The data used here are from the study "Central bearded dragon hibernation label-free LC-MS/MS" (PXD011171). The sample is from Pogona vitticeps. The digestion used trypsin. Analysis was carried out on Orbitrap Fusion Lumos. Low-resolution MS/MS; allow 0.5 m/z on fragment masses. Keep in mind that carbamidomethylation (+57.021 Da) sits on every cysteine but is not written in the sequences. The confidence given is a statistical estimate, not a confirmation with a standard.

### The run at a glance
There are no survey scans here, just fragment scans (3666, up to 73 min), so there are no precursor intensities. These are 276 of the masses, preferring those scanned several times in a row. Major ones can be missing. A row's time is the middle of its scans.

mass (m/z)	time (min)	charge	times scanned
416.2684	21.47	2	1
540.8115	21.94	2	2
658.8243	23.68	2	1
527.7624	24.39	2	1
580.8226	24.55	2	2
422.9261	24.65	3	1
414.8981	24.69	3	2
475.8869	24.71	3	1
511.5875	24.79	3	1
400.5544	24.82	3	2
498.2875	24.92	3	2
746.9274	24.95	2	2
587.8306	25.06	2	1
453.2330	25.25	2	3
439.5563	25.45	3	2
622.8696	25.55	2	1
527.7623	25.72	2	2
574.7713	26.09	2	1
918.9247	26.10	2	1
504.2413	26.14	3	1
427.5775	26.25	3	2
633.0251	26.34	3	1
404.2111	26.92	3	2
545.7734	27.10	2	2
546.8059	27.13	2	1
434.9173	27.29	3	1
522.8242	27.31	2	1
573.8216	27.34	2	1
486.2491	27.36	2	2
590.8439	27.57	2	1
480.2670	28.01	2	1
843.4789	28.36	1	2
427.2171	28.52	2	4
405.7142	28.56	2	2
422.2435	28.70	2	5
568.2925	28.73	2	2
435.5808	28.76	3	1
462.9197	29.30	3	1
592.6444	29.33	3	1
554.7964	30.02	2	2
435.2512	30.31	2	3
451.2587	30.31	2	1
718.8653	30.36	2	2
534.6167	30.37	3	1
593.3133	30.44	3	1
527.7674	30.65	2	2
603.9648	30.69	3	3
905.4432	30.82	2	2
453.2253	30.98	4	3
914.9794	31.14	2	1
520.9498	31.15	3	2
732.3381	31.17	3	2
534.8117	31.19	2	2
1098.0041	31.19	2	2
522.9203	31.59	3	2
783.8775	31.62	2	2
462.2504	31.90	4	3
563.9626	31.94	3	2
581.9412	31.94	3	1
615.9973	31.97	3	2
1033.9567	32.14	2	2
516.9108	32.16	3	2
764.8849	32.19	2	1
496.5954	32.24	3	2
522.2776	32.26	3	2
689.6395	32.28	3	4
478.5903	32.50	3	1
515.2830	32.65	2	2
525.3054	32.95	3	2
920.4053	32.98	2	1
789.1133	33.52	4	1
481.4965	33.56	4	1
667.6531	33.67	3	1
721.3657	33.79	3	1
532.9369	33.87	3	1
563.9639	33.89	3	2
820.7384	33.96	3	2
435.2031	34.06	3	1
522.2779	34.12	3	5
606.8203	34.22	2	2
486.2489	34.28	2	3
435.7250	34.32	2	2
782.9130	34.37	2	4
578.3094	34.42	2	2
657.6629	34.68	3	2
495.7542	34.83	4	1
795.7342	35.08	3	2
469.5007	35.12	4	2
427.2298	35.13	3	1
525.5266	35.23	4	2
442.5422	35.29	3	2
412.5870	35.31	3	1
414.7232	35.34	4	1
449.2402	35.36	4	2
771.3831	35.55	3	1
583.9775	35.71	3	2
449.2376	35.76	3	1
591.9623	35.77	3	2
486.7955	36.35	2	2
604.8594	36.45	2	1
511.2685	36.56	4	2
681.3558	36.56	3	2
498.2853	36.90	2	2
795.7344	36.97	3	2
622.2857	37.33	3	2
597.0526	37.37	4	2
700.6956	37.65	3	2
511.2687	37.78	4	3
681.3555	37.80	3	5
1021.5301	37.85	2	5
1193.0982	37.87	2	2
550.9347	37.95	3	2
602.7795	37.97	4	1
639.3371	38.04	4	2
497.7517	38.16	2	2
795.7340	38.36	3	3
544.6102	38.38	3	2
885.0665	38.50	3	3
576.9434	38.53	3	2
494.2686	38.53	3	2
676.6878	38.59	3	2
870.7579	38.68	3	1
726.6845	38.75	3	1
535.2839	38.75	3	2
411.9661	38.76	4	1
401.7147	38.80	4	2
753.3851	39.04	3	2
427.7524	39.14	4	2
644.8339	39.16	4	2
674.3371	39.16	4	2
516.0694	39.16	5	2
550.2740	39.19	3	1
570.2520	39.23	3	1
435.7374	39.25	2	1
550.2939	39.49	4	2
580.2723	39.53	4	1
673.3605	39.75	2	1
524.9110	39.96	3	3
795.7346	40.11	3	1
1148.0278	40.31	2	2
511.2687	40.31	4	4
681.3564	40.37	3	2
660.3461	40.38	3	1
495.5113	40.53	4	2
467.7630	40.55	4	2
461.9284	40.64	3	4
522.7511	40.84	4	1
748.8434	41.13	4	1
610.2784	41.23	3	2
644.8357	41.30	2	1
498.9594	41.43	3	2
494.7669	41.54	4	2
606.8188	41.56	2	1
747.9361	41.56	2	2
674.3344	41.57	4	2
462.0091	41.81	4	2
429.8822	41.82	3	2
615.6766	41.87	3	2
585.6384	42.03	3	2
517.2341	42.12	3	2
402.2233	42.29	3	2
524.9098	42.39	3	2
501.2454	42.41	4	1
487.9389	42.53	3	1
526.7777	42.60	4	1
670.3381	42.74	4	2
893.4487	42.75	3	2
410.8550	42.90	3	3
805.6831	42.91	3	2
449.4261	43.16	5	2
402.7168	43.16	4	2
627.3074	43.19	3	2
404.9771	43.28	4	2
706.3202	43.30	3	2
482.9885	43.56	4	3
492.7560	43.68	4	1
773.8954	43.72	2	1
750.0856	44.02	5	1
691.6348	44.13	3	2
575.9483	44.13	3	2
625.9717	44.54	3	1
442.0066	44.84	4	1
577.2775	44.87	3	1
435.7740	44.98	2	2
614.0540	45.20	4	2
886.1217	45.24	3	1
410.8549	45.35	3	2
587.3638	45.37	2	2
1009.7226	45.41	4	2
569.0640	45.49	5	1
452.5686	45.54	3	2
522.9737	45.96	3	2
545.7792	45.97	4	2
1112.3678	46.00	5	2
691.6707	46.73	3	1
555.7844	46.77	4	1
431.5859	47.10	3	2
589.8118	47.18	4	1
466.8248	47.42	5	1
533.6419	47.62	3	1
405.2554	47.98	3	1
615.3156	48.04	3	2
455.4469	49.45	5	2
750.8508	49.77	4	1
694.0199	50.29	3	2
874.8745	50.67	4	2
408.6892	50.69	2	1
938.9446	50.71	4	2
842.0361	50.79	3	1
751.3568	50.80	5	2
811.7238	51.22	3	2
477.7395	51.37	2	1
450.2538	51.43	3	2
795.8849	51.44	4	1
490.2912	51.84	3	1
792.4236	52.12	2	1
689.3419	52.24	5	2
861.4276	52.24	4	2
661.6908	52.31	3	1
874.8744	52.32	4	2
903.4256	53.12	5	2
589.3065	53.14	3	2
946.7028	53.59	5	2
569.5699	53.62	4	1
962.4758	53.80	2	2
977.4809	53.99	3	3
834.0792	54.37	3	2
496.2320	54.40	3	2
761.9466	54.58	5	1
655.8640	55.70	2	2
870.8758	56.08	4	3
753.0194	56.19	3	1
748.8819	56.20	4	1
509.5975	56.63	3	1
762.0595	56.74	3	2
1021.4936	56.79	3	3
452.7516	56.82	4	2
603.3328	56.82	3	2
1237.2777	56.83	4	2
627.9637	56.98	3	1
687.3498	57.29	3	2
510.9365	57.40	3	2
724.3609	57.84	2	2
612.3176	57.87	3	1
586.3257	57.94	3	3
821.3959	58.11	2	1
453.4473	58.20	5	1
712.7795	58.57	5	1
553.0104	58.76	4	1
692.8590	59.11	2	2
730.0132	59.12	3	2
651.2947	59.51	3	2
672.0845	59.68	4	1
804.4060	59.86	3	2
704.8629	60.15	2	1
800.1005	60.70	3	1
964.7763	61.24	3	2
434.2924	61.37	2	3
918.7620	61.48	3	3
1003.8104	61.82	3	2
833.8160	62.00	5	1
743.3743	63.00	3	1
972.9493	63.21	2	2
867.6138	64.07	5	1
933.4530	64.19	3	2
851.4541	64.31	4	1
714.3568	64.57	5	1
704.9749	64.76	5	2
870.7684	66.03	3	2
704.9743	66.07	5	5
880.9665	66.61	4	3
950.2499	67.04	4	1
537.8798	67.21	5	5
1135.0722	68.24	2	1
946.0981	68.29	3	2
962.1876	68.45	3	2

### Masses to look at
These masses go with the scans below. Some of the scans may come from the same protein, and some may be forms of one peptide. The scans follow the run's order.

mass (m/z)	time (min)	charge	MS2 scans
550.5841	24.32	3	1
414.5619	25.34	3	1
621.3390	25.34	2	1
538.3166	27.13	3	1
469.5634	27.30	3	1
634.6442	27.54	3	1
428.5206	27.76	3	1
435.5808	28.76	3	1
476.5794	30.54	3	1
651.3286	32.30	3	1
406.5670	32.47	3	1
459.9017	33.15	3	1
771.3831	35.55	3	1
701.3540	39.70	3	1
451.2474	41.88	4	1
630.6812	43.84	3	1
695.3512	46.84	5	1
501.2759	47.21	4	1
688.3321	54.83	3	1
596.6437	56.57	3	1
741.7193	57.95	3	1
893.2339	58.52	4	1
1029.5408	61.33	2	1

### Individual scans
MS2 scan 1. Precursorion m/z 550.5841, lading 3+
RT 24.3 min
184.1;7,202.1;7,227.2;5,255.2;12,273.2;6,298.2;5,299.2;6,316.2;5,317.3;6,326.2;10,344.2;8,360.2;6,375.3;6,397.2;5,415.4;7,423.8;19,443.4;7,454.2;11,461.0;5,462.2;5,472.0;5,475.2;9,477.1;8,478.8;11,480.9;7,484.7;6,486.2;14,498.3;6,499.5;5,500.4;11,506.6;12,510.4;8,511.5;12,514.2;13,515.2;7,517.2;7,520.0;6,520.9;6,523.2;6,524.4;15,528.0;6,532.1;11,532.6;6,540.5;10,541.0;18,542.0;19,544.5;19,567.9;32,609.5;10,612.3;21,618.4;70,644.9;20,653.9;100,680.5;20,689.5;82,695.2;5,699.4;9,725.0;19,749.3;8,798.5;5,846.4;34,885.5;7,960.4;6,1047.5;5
Proposed peptide: GGSAAATSSNPHHDNAR [99%]
From: Mitochondrial fission factor (MFF, A0A6J0TIN8)
Fragment annotation:
184.1 b3-H2O
202.1 b3
255.2 b4-H2O
273.2 b4
326.2 b5-H2O
344.2 b5
360.2 y3
375.3 y6(2+)
397.2 b6-H2O
423.8 y7(2+)
475.2 y4
480.9 y8(2+)
498.3 b7-H2O
524.4 y9(2+)
567.9 y10(2+)
609.5 y11-H2O(2+)
612.3 y5
618.4 y11(2+)
644.9 y12-H2O(2+)
653.9 y12(2+)
680.5 y13-H2O(2+)
689.5 y13(2+)
725.0 y14(2+)
749.3 y6
846.4 y7
960.4 y8
1047.5 y9

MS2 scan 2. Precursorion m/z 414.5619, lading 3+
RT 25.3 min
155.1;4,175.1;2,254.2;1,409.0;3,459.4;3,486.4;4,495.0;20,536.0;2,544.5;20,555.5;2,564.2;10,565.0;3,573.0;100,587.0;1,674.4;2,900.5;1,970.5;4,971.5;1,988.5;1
Proposed peptide: PGVASRKNQER [99%]
From: Aspartate--tRNA ligase, cytoplasmic (DARS1, A0A6J0SJV2)
Fragment annotation:
155.1 b2
175.1 y1
254.2 b3
459.4 y7(2+)
495.0 y8(2+)
544.5 y9(2+)
564.2 y10-NH3(2+) or y10-H2O(2+)
573.0 y10(2+)
674.4 y5
970.5 y8-H2O
971.5 y8-H2O isotope
988.5 y8

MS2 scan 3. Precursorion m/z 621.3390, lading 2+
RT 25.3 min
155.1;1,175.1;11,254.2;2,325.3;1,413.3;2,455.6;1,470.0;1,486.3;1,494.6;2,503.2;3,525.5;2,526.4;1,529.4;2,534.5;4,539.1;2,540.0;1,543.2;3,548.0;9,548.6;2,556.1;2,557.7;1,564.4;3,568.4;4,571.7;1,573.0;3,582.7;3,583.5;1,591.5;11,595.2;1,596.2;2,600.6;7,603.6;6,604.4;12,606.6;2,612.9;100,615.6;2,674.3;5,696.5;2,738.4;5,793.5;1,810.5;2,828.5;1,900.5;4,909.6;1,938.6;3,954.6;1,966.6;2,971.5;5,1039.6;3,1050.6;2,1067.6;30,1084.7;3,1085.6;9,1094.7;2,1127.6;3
Same neutral mass as scan 2, at another charge and at about the same time. Recurring here: scan 2's b3, y1, y5 and y10(2+).
Proposed peptide: PGVASRKNQER [99%]
From: Aspartate--tRNA ligase, cytoplasmic (DARS1, A0A6J0SJV2)
Fragment annotation:
175.1 y1
254.2 b3
568.4 b6
573.0 y10(2+)
674.3 y5
696.5 b7
810.5 b8
900.5 y7-NH3
938.6 b9
971.5 y8-NH3
1039.6 a10
1067.6 b10
1127.6 y10-NH3

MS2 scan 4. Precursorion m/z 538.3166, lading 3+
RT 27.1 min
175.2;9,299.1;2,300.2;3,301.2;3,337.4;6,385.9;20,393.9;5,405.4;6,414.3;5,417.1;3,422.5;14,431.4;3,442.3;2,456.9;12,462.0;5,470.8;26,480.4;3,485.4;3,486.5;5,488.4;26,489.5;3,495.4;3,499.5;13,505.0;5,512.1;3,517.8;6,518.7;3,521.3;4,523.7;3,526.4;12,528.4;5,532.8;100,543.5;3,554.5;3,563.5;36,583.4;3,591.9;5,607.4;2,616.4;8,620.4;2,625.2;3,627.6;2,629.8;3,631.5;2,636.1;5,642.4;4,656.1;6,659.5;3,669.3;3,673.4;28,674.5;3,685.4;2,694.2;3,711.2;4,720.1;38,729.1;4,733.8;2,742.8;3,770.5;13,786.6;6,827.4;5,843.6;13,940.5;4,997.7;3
Proposed peptide: unidentified

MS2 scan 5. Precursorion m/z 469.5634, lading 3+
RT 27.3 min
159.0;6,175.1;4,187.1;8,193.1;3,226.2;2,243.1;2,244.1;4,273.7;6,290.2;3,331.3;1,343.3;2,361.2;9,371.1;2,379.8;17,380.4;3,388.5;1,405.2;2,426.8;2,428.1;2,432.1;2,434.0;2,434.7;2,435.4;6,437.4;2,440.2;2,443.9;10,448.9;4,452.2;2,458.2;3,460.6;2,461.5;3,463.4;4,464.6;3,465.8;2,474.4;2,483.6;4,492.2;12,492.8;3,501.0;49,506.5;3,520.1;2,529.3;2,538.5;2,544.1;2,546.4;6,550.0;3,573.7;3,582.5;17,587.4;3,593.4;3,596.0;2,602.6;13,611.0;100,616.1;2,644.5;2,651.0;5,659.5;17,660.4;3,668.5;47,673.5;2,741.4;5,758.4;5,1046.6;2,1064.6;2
Proposed peptide: ADGYNQPDSKRR [99%]
From: Heterogeneous nuclear ribonucleoprotein R isoform X2 (HNRNPR, A0A6J0V3S8)
Fragment annotation:
159.0 a2
175.1 y1
187.1 b2
244.1 b3
273.7 y4(2+)
379.8 y6(2+)
443.9 y7(2+)
492.2 y8-H2O(2+) or y8-NH3(2+)
501.0 y8(2+)
546.4 y4
582.5 y9(2+)
602.6 y10-NH3(2+)
611.0 y10(2+)
659.5 y11-H2O(2+)
668.5 y11(2+)
741.4 y6-NH3
758.4 y6

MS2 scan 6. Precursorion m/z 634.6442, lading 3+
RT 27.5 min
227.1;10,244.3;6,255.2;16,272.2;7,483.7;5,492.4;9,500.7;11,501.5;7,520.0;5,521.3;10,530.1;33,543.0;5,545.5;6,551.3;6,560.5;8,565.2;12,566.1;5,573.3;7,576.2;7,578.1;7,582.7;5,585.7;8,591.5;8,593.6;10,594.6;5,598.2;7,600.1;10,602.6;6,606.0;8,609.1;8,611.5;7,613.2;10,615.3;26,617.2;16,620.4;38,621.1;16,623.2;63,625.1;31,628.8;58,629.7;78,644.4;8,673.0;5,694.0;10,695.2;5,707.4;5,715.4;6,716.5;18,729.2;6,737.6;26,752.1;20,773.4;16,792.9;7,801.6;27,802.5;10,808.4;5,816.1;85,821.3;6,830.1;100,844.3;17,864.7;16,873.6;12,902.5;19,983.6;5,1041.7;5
Proposed peptide: SRGQSQAEREGTGSAQPR [99%]
From: Membrane-associated phosphatidylinositol transfer protein 1 isoform X1 (PITPNM1, A0ABM5F849)
Fragment annotation:
227.1 b2-NH3
244.3 b2
255.2 y2-NH3
272.2 y2
500.7 b9(2+)
530.1 y10(2+)
565.2 b10(2+)
606.0 y17(3+)
615.3 y6
621.1 y12-H2O(2+)
628.8 prec-H2O(3+)
629.7 y12(2+)
644.4 b6 or b12(2+)
673.0 b13(2+)
694.0 y13(2+)
707.4 b14-H2O(2+)
715.4 b7
716.5 y7 or b14(2+)
737.6 y14(2+)
752.1 b15(2+)
773.4 y8
801.6 y15(2+)
816.1 b16(2+)
830.1 y16(2+)
844.3 b8
864.7 b17(2+)
902.5 y9

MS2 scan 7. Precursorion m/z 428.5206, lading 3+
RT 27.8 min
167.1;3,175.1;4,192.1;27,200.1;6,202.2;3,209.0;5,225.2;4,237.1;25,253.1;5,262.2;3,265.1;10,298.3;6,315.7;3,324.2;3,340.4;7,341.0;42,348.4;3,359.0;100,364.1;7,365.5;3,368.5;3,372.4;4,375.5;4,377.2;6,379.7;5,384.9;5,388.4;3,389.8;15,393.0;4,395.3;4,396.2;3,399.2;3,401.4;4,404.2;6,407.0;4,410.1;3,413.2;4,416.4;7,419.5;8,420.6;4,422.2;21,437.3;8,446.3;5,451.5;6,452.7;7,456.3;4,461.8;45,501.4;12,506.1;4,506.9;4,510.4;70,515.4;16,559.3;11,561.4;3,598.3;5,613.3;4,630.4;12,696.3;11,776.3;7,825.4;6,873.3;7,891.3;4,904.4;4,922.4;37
Proposed peptide: YTPPEHHCDK [99%]
From: NADH dehydrogenase [ubiquinone] iron-sulfur protein 5 (NDUFS5, A0A6J0UDM3)
Fragment annotation:
237.1 a2
262.2 y2
265.1 b2
413.2 y6(2+)
422.2 y3
461.8 y7(2+)
501.4 y8-H2O(2+)
510.4 y8(2+)
559.3 y4
696.3 y5
825.4 y6
922.4 y7

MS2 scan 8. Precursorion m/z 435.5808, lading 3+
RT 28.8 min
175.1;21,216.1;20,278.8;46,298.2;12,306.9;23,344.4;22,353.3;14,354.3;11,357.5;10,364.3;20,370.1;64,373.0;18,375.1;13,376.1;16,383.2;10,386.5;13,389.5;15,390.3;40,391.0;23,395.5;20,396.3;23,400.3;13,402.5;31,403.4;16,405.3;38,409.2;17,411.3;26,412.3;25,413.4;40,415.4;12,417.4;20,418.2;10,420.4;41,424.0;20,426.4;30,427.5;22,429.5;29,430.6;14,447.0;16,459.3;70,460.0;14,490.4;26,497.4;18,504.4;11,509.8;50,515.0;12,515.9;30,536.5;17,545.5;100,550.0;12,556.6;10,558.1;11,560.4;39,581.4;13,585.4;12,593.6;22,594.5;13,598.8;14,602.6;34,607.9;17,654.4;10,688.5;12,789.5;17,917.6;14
Proposed peptide: TNATGATKGLKSR [99%]
From: Leucine zipper protein 1 (LUZP1, A0A6J0V8K9)
Fragment annotation:
175.1 y1
216.1 b2
370.1 b4-H2O
390.3 y3
395.5 y7(2+)
459.3 y9(2+)
509.8 y10(2+)
545.5 y11(2+)
560.4 y5
602.6 y12(2+)
688.5 y6
789.5 y7
917.6 y9

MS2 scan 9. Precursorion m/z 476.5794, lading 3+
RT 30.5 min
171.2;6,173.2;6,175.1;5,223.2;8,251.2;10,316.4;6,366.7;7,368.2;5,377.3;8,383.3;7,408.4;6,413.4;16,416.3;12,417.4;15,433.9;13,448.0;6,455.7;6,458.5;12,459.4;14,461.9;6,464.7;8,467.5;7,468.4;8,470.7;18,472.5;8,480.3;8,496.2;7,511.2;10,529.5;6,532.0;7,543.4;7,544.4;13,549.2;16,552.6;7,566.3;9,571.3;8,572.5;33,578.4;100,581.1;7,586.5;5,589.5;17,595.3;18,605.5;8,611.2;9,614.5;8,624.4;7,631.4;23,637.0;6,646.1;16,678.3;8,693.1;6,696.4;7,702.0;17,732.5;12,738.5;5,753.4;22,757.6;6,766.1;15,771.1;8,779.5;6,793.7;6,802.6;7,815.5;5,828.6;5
Proposed peptide: HLNDDTTSKQIR [99%]
From: CYFIP-related Rac1 interactor A-like isoform X1 (LOC110082801, A0ABM5ERR3)
Fragment annotation:
175.1 y1
223.2 a2
251.2 b2
416.3 y3
417.4 y7(2+)
433.9 b8-H2O(2+)
470.7 prec-H2O(3+)
480.3 b4
544.4 y4
578.4 b5-NH3
589.5 y10(2+)
595.3 b5
631.4 y5
646.1 y11(2+)
678.3 b6-H2O
696.4 b6
732.5 y6
815.5 y7-H2O

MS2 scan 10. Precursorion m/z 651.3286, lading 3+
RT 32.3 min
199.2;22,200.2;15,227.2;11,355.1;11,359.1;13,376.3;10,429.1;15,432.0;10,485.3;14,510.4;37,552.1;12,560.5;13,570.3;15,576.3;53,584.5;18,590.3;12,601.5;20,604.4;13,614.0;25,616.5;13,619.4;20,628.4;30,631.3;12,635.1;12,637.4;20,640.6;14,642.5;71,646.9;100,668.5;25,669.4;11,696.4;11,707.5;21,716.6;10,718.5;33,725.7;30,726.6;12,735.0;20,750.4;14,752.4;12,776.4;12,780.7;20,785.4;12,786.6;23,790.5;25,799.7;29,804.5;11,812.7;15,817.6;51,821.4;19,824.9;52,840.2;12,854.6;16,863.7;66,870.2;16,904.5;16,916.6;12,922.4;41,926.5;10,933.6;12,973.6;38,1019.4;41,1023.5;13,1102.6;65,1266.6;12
Against scan 7, this peptide measures about 668.42 Da heavier. The peaks in common include that scan's y5, y7 and y8(2+). Moved by the same mass: scan 7's b2 to 933.6 (b8 here).
Proposed peptide: LIKEGKYTPPEHHCDK [99%]
From: NADH dehydrogenase [ubiquinone] iron-sulfur protein 5 (NDUFS5, A0A6J0UDM3)
Fragment annotation:
199.2 a2
227.2 b2
355.1 b3
510.4 y8(2+)
576.3 y14(3+)
642.5 y10(2+)
696.4 y5
735.0 y12(2+)
799.7 y13(2+)
804.5 a7
863.7 y14(2+)
922.4 y7
933.6 b8
1019.4 y8

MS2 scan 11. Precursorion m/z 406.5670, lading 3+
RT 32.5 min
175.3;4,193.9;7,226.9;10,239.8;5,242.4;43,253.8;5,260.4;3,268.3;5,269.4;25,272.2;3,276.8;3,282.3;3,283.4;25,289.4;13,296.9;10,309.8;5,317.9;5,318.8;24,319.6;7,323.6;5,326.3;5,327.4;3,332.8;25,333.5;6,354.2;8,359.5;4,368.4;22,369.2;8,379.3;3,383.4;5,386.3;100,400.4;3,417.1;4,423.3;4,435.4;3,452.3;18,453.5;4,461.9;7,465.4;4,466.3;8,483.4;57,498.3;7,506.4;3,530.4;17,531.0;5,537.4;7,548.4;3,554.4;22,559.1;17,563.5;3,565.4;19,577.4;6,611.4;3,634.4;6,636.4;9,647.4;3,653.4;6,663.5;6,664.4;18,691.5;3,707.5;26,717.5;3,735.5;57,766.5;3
Proposed peptide: TGHRIVAPPGGR [99%]
From: Dihydropyrimidinase-related protein 1 isoform X1 (CRMP1, A0ABM5GHC8)
Fragment annotation:
226.9 b4(2+)
242.4 y5(2+)
283.4 b5(2+)
289.4 y3
332.8 b6(2+)
368.4 b7(2+) or y4-H2O
386.3 y4
452.3 b4
453.5 b4 isotope
461.9 y9(2+)
466.3 y5-NH3
483.4 y5
530.4 y10(2+)
554.4 y6
559.1 y11(2+)
565.4 b5
636.4 y7-NH3 or a6
653.4 y7
664.4 b6
717.5 b7-H2O
735.5 b7
766.5 y8

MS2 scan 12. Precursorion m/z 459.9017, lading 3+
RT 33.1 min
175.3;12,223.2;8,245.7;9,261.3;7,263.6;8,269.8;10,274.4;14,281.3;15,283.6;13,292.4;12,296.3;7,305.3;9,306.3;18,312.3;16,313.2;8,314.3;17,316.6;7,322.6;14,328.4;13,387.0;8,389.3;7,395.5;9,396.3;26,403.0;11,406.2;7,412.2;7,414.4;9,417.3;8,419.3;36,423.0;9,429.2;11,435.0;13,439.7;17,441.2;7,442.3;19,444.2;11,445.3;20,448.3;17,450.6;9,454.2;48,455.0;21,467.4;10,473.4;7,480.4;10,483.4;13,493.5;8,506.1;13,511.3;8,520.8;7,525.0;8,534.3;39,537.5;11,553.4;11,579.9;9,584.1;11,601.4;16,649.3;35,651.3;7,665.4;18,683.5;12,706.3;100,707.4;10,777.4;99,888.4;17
Proposed peptide: RKSTQAGDDLMR [99%]
From: Growth arrest-specific protein 7 isoform X1 (GAS7, A0ABM5FMA3)
Fragment annotation:
175.3 y1
306.3 y2
389.3 y7(2+)
419.3 y3
423.0 b8(2+)
445.3 a4
454.2 prec-H2O(3+)
473.4 b4
480.4 b9(2+)
534.3 y4
601.4 b5
649.3 y5
706.3 y6
707.4 y6 isotope
777.4 y7
888.4 y8-NH3

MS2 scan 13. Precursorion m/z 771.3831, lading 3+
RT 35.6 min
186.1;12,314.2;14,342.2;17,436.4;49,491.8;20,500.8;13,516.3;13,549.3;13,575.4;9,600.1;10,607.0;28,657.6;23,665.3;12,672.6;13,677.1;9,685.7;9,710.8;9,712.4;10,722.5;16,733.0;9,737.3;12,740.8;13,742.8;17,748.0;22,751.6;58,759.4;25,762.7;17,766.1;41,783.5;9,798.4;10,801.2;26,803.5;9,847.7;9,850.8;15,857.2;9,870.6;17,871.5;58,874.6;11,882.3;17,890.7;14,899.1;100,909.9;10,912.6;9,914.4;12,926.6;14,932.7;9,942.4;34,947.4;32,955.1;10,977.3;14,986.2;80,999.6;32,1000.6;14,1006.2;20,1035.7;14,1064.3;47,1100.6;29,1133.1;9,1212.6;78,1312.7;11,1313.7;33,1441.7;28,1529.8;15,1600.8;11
Proposed peptide: GKGVSSPVASETPDEPPKGETSR [99%]
From: SH3-containing GRB2-like protein 3-interacting protein 1 (SGIP1, A0ABM5G895)
Fragment annotation:
186.1 b2
314.2 a4
342.2 b4
516.3 b6
549.3 y5
607.0 y11(2+)
657.6 y12(2+)
712.4 b8
783.5 b9
801.2 y15(2+)
850.8 y16(2+)
870.6 b10
871.5 y8
899.1 y17(2+)
942.4 y18(2+)
986.2 y19(2+)
999.6 b11
1035.7 y20(2+)
1064.3 y21(2+)
1100.6 b12
1212.6 y11
1312.7 b14
1313.7 y12
1441.7 b15
1529.8 y14
1600.8 y15

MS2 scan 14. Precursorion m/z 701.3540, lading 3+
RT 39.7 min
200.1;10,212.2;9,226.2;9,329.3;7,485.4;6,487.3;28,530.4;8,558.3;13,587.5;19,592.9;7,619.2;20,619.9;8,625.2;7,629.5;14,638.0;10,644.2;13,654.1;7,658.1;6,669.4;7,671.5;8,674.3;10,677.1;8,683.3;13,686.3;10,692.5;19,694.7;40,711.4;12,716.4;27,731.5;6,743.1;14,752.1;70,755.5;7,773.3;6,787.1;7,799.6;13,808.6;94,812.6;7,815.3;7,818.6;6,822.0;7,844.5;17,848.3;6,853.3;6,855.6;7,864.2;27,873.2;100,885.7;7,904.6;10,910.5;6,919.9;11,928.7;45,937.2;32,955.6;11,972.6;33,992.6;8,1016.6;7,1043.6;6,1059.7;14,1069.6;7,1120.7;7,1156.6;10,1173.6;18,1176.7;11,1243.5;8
Proposed peptide: ASAQELDTLNSQKSAAPQSR [99%]
From: A-type voltage-gated potassium channel KCND1 (KCND1, A0ABM5FPX7)
Fragment annotation:
212.2 b3-H2O
487.3 y4
530.4 y10(2+)
558.3 y5
587.5 y11(2+)
629.5 y6
644.2 y12(2+)
694.7 y13(2+)
716.4 y7
743.1 y14-H2O(2+)
752.1 y14(2+)
799.6 b16-H2O(2+) or y15-H2O(2+)
808.6 y15(2+) or b16(2+)
844.5 y8
864.2 y16-H2O(2+)
873.2 y16(2+)
937.2 y17(2+)
955.6 y9-NH3 or b19-H2O(2+)
972.6 y9 or y18(2+)
1043.6 b10
1059.7 y10
1173.6 y11

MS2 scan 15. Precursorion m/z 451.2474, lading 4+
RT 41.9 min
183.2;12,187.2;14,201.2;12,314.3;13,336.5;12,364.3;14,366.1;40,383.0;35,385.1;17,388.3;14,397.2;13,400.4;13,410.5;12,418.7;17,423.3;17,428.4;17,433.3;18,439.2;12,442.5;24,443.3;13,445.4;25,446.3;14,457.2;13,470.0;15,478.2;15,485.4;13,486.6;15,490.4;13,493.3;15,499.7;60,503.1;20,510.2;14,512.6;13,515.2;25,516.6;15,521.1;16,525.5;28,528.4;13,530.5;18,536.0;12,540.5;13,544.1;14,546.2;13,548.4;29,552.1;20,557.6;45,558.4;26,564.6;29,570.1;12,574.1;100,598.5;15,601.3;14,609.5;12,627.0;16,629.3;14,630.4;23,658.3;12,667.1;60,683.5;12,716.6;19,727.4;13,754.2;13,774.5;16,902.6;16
Proposed peptide: IQEVGEPFKEEKAVAK [45%]
From: Translocation protein SEC62 (SEC62, A0A6J0TPM9), if the peptide is right
Fragment annotation:
383.0 y10(3+)
388.3 y4
525.5 y9(2+)
574.1 y10(2+)
667.1 y12(2+)
716.6 y13(2+)
774.5 y7
902.6 y8

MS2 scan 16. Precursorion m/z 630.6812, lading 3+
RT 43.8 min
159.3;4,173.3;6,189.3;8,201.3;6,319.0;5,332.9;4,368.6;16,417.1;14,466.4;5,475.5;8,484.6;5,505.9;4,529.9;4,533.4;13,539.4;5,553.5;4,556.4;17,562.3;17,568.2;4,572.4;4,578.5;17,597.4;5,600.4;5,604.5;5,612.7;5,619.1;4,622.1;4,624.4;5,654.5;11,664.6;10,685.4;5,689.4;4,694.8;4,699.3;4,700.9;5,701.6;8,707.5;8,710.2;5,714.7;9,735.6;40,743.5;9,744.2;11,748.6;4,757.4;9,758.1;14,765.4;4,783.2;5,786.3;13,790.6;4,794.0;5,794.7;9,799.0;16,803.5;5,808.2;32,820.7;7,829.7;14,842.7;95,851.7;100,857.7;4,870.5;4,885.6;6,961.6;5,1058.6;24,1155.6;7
Against scan 11, this peptide measures about 672.34 Da heavier. The peaks in common include that scan's b6, b6(2+) and b7. Moved by the same mass: that scan's y3 to 961.6 (y10 here), y4 to 1058.6 (y11 here), y5 to 1155.6 (y12 here).
Proposed peptide: TGHRIVAPPGGRSNITSLG [99%]
From: Dihydropyrimidinase-related protein 1 isoform X1 (CRMP1, A0ABM5GHC8)
Fragment annotation:
159.3 b2
189.3 y2
332.9 b6(2+)
368.6 b7(2+)
417.1 b8(2+)
529.9 y11(2+)
578.5 y12(2+) or y17(3+)
604.5 y6
654.5 y14-H2O(2+)
664.6 b6
700.9 b14(2+)
735.6 b7
757.4 b15(2+)
799.0 b16-H2O(2+)
808.2 b16(2+)
829.7 y8-H2O
842.7 b17-H2O(2+)
851.7 b17(2+)
961.6 y10
1058.6 y11
1155.6 y12

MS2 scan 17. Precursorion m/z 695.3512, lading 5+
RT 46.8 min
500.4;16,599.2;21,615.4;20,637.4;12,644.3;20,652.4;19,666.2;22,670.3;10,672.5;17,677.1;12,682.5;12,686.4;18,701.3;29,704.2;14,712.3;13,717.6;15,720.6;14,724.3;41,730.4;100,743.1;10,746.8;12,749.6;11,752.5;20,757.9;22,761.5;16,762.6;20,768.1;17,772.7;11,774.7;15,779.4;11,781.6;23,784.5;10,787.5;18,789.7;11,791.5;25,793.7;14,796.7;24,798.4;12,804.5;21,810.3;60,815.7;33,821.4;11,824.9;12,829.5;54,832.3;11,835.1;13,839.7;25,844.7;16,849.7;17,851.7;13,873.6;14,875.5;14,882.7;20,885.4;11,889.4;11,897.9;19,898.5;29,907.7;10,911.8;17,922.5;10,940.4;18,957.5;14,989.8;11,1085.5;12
Proposed peptide: SSPAKTQPPPIRNLHQSNFSLSGAQVDDNNPR [90%]
From: Dihydropyrimidinase-related protein 1 isoform X1 (CRMP1, A0ABM5GHC8)
Fragment annotation:
500.4 y4
615.4 y5
730.4 y6
779.4 b8-H2O
829.5 y7
957.5 y8
1085.5 y10

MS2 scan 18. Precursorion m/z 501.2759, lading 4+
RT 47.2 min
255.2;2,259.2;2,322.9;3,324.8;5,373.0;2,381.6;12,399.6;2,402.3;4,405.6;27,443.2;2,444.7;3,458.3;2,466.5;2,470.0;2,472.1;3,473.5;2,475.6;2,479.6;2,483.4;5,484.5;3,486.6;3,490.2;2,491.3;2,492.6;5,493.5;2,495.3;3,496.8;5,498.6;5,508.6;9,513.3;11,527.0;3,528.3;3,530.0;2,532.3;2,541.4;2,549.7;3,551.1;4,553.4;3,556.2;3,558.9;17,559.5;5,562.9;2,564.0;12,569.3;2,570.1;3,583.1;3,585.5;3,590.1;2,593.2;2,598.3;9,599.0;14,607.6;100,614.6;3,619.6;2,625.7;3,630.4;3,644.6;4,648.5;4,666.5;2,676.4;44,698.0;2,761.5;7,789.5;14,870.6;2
Proposed peptide: IARGDYIPTQQDVLRTR [99%]
From: Guanine nucleotide-binding protein G(i) subunit alpha-2 (GNAI2, A0ABM5FKM5)
Fragment annotation:
405.6 y10(3+)
495.3 b5-H2O
508.6 y8(2+)
513.3 b5
598.3 y10-H2O(2+)
607.6 y10(2+)
644.6 y5
676.4 b6
789.5 b7

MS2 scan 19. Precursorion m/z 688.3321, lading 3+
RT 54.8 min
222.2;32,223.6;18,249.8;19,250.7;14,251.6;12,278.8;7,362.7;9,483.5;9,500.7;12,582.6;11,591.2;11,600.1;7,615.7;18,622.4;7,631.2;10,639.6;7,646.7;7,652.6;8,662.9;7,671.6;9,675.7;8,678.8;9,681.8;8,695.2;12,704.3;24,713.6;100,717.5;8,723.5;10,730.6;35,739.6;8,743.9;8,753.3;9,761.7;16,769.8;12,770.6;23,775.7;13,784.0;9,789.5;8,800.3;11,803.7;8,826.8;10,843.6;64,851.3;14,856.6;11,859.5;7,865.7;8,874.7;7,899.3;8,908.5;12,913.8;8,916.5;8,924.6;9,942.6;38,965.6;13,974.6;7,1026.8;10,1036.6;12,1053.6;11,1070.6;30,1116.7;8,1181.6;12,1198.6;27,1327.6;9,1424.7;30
Proposed peptide: TFLYNPEQQVLDDSHTR [99%]
From: peptidylprolyl isomerase (AIP, A0A6J0TGX7)
Fragment annotation:
615.7 y5
622.4 b5-NH3
639.6 b5
730.6 y6
769.8 y13(2+)
843.6 y7
851.3 y14(2+)
865.7 b7
899.3 y15-H2O(2+)
942.6 y8
1053.6 y9-NH3
1070.6 y9
1181.6 y10-NH3
1198.6 y10
1327.6 y11
1424.7 y12

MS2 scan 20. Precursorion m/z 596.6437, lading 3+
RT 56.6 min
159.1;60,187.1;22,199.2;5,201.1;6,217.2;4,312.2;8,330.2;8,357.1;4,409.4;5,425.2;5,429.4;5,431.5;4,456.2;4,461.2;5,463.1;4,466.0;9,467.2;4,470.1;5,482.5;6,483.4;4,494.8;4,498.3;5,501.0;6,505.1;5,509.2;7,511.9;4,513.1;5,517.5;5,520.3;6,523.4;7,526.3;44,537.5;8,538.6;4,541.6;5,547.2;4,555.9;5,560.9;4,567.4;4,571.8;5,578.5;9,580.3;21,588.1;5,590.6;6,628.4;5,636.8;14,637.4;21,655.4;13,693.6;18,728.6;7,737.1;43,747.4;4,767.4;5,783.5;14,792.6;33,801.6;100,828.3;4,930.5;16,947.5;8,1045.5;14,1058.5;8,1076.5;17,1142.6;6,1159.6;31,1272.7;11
Proposed peptide: SVESLINDFKEPPNAK [99%]
From: Syntaxin-binding protein 1 isoform X1 (LOC110089878, A0ABM5F5H4)
Fragment annotation:
159.1 a2
187.1 b2
201.1 y2-NH3
429.4 y4
466.0 y8(2+)
498.3 b5-H2O
523.4 y9(2+)
526.3 y5
567.4 b10(2+)
580.3 y10(2+)
636.8 y11(2+)
655.4 y6
693.6 y12(2+)
737.1 y13(2+)
783.5 y7
792.6 y14-H2O(2+)
801.6 y14(2+)
930.5 y8
1045.5 y9
1142.6 y10-NH3
1159.6 y10
1272.7 y11

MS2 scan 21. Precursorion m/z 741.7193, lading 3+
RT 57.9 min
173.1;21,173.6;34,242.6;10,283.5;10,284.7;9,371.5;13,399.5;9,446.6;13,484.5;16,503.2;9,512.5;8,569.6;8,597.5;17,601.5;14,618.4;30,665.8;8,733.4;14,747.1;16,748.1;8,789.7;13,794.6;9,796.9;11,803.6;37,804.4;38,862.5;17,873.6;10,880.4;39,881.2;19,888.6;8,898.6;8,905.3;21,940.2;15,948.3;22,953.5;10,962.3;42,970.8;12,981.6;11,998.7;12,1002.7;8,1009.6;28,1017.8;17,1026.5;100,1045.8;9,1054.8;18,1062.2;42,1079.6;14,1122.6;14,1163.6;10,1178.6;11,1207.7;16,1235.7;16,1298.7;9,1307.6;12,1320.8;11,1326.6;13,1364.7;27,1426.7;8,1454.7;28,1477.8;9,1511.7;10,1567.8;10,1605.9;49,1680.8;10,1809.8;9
Proposed peptide: LKELIFEETARFQPGYQGP [99%]
From: Mitogen-activated protein kinase (MAPK3, A0A6J0U5L5)
Fragment annotation:
173.6 y2
371.5 b3
484.5 b4
503.2 y5-H2O
569.6 a5
597.5 b5
601.5 y6-NH3
618.4 y6
665.8 b11(2+)
794.6 b13-H2O(2+)
803.6 b13(2+)
873.6 b7
880.4 b15(2+)
962.3 b16(2+)
1002.7 b8
1045.8 b18-H2O(2+)
1054.8 b18(2+)
1477.8 b12
1605.9 b13

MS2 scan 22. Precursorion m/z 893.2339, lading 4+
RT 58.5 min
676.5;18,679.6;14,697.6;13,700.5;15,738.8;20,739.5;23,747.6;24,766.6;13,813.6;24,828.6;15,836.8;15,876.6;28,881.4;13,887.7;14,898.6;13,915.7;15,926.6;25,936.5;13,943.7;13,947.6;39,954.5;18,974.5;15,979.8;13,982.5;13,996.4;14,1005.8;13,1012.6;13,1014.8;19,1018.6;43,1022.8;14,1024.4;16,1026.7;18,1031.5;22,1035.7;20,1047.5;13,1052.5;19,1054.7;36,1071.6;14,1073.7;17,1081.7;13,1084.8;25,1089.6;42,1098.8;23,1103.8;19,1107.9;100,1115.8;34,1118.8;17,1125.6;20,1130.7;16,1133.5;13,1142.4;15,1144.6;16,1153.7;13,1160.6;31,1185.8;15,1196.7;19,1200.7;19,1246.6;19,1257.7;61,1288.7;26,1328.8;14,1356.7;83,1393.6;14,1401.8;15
Proposed peptide: ILSDVTHSTVFGVPASKSTQLLQAAAAEASLNKSK [99%]
From: AP2-associated protein kinase 1 isoform X1 (AAK1, A0ABM5EP71)
Fragment annotation:
676.5 y6
747.6 y7
876.6 y8
936.5 b9-H2O
947.6 y9
954.5 b9
1018.6 y10
1071.6 y11-H2O
1089.6 y11
1107.9 y22(2+)
1160.6 y12
1185.8 y24(2+)
1200.7 b11
1257.7 b12
1288.7 y13
1328.8 a13
1356.7 b13
1401.8 y14

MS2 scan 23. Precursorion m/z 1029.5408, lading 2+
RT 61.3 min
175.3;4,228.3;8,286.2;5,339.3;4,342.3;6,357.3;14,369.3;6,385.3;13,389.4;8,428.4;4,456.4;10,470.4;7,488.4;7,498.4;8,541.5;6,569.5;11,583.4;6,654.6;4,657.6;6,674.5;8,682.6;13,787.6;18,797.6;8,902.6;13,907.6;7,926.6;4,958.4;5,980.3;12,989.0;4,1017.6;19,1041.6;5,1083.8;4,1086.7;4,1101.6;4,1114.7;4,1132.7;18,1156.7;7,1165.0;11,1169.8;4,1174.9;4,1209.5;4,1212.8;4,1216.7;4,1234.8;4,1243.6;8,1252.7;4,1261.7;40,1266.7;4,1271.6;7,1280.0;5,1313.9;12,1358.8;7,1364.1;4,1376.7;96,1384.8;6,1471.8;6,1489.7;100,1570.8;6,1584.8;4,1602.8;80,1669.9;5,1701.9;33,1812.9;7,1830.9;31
Proposed peptide: VKEVLLDEDDDLWVTLR [99%]
From: Syntaxin-binding protein 1 isoform X1 (LOC110089878, A0ABM5F5H4)
Fragment annotation:
175.3 y1
228.3 b2
339.3 b3-H2O
357.3 b3
389.4 y3
428.4 a4
456.4 b4
470.4 y4-H2O
488.4 y4
541.5 a5
569.5 b5
654.6 a6
674.5 y5
682.6 b6
787.6 y6
797.6 b7
902.6 y7
926.6 b8
980.3 y16(2+)
1017.6 y8
1041.6 b9
1114.7 y9-H2O
1132.7 y9
1156.7 b10
1261.7 y10
1271.6 b11
1358.8 y11-H2O
1376.7 y11
1384.8 b12
1471.8 y12-H2O
1489.7 y12
1570.8 b13
1584.8 y13-H2O
1602.8 y13
1669.9 b14
1701.9 y14
1830.9 y15

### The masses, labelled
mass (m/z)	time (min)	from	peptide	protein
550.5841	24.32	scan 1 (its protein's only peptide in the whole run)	GGSAAATSSNPHHDNAR	MFF (rests on one peptide)
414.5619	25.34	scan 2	PGVASRKNQER	DARS1
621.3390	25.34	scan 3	PGVASRKNQER	DARS1
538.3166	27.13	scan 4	unassigned	-
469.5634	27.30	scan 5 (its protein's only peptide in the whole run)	ADGYNQPDSKRR	HNRNPR (rests on one peptide)
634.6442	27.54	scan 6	SRGQSQAEREGTGSAQPR	PITPNM1
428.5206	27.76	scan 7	YTPPEHHCDK	NDUFS5
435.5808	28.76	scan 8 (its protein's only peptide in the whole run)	TNATGATKGLKSR	LUZP1 (rests on one peptide)
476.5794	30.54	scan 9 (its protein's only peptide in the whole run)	HLNDDTTSKQIR	CYFIP-related Rac1 interactor A-like isoform X1 (A0ABM5ERR3) (rests on one peptide)
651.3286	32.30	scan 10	LIKEGKYTPPEHHCDK	NDUFS5
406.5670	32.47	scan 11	TGHRIVAPPGGR	CRMP1
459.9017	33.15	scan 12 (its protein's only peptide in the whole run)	RKSTQAGDDLMR	GAS7 (rests on one peptide)
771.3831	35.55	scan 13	GKGVSSPVASETPDEPPKGETSR	SGIP1
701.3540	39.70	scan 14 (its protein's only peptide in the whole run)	ASAQELDTLNSQKSAAPQSR	KCND1 (rests on one peptide)
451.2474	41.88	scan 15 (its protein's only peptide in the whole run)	IQEVGEPFKEEKAVAK (only a guess)	SEC62, if the peptide is right (rests on one peptide)
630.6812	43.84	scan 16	TGHRIVAPPGGRSNITSLG	CRMP1
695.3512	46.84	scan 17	SSPAKTQPPPIRNLHQSNFSLSGAQVDDNNPR	CRMP1
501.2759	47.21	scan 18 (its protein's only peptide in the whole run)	IARGDYIPTQQDVLRTR	GNAI2 (rests on one peptide)
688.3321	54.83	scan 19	TFLYNPEQQVLDDSHTR	AIP
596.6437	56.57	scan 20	SVESLINDFKEPPNAK	Syntaxin-binding protein 1 isoform X1 (A0ABM5F5H4)
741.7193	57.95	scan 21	LKELIFEETARFQPGYQGP	MAPK3
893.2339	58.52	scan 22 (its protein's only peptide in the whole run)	ILSDVTHSTVFGVPASKSTQLLQAAAAEASLNKSK	AAK1 (rests on one peptide)
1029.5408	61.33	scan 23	VKEVLLDEDDDLWVTLR	Syntaxin-binding protein 1 isoform X1 (A0ABM5F5H4)

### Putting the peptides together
- Scans 7 and 10: 2 peptides of NADH dehydrogenase [ubiquinone] iron-sulfur protein 5 (NDUFS5, A0A6J0UDM3). These scans cover residues 86-101 of its 101 residues.
- Scans 11, 16 and 17: 3 peptides of Dihydropyrimidinase-related protein 1 isoform X1 (CRMP1, A0ABM5GHC8). These scans cover residues 635-666 and 668-686 of its 686 residues.
- Scans 20 and 23: 2 peptides of Syntaxin-binding protein 1 isoform X1 (LOC110089878, A0ABM5F5H4). These scans cover residues 83-98 and 276-292 of its 603 residues.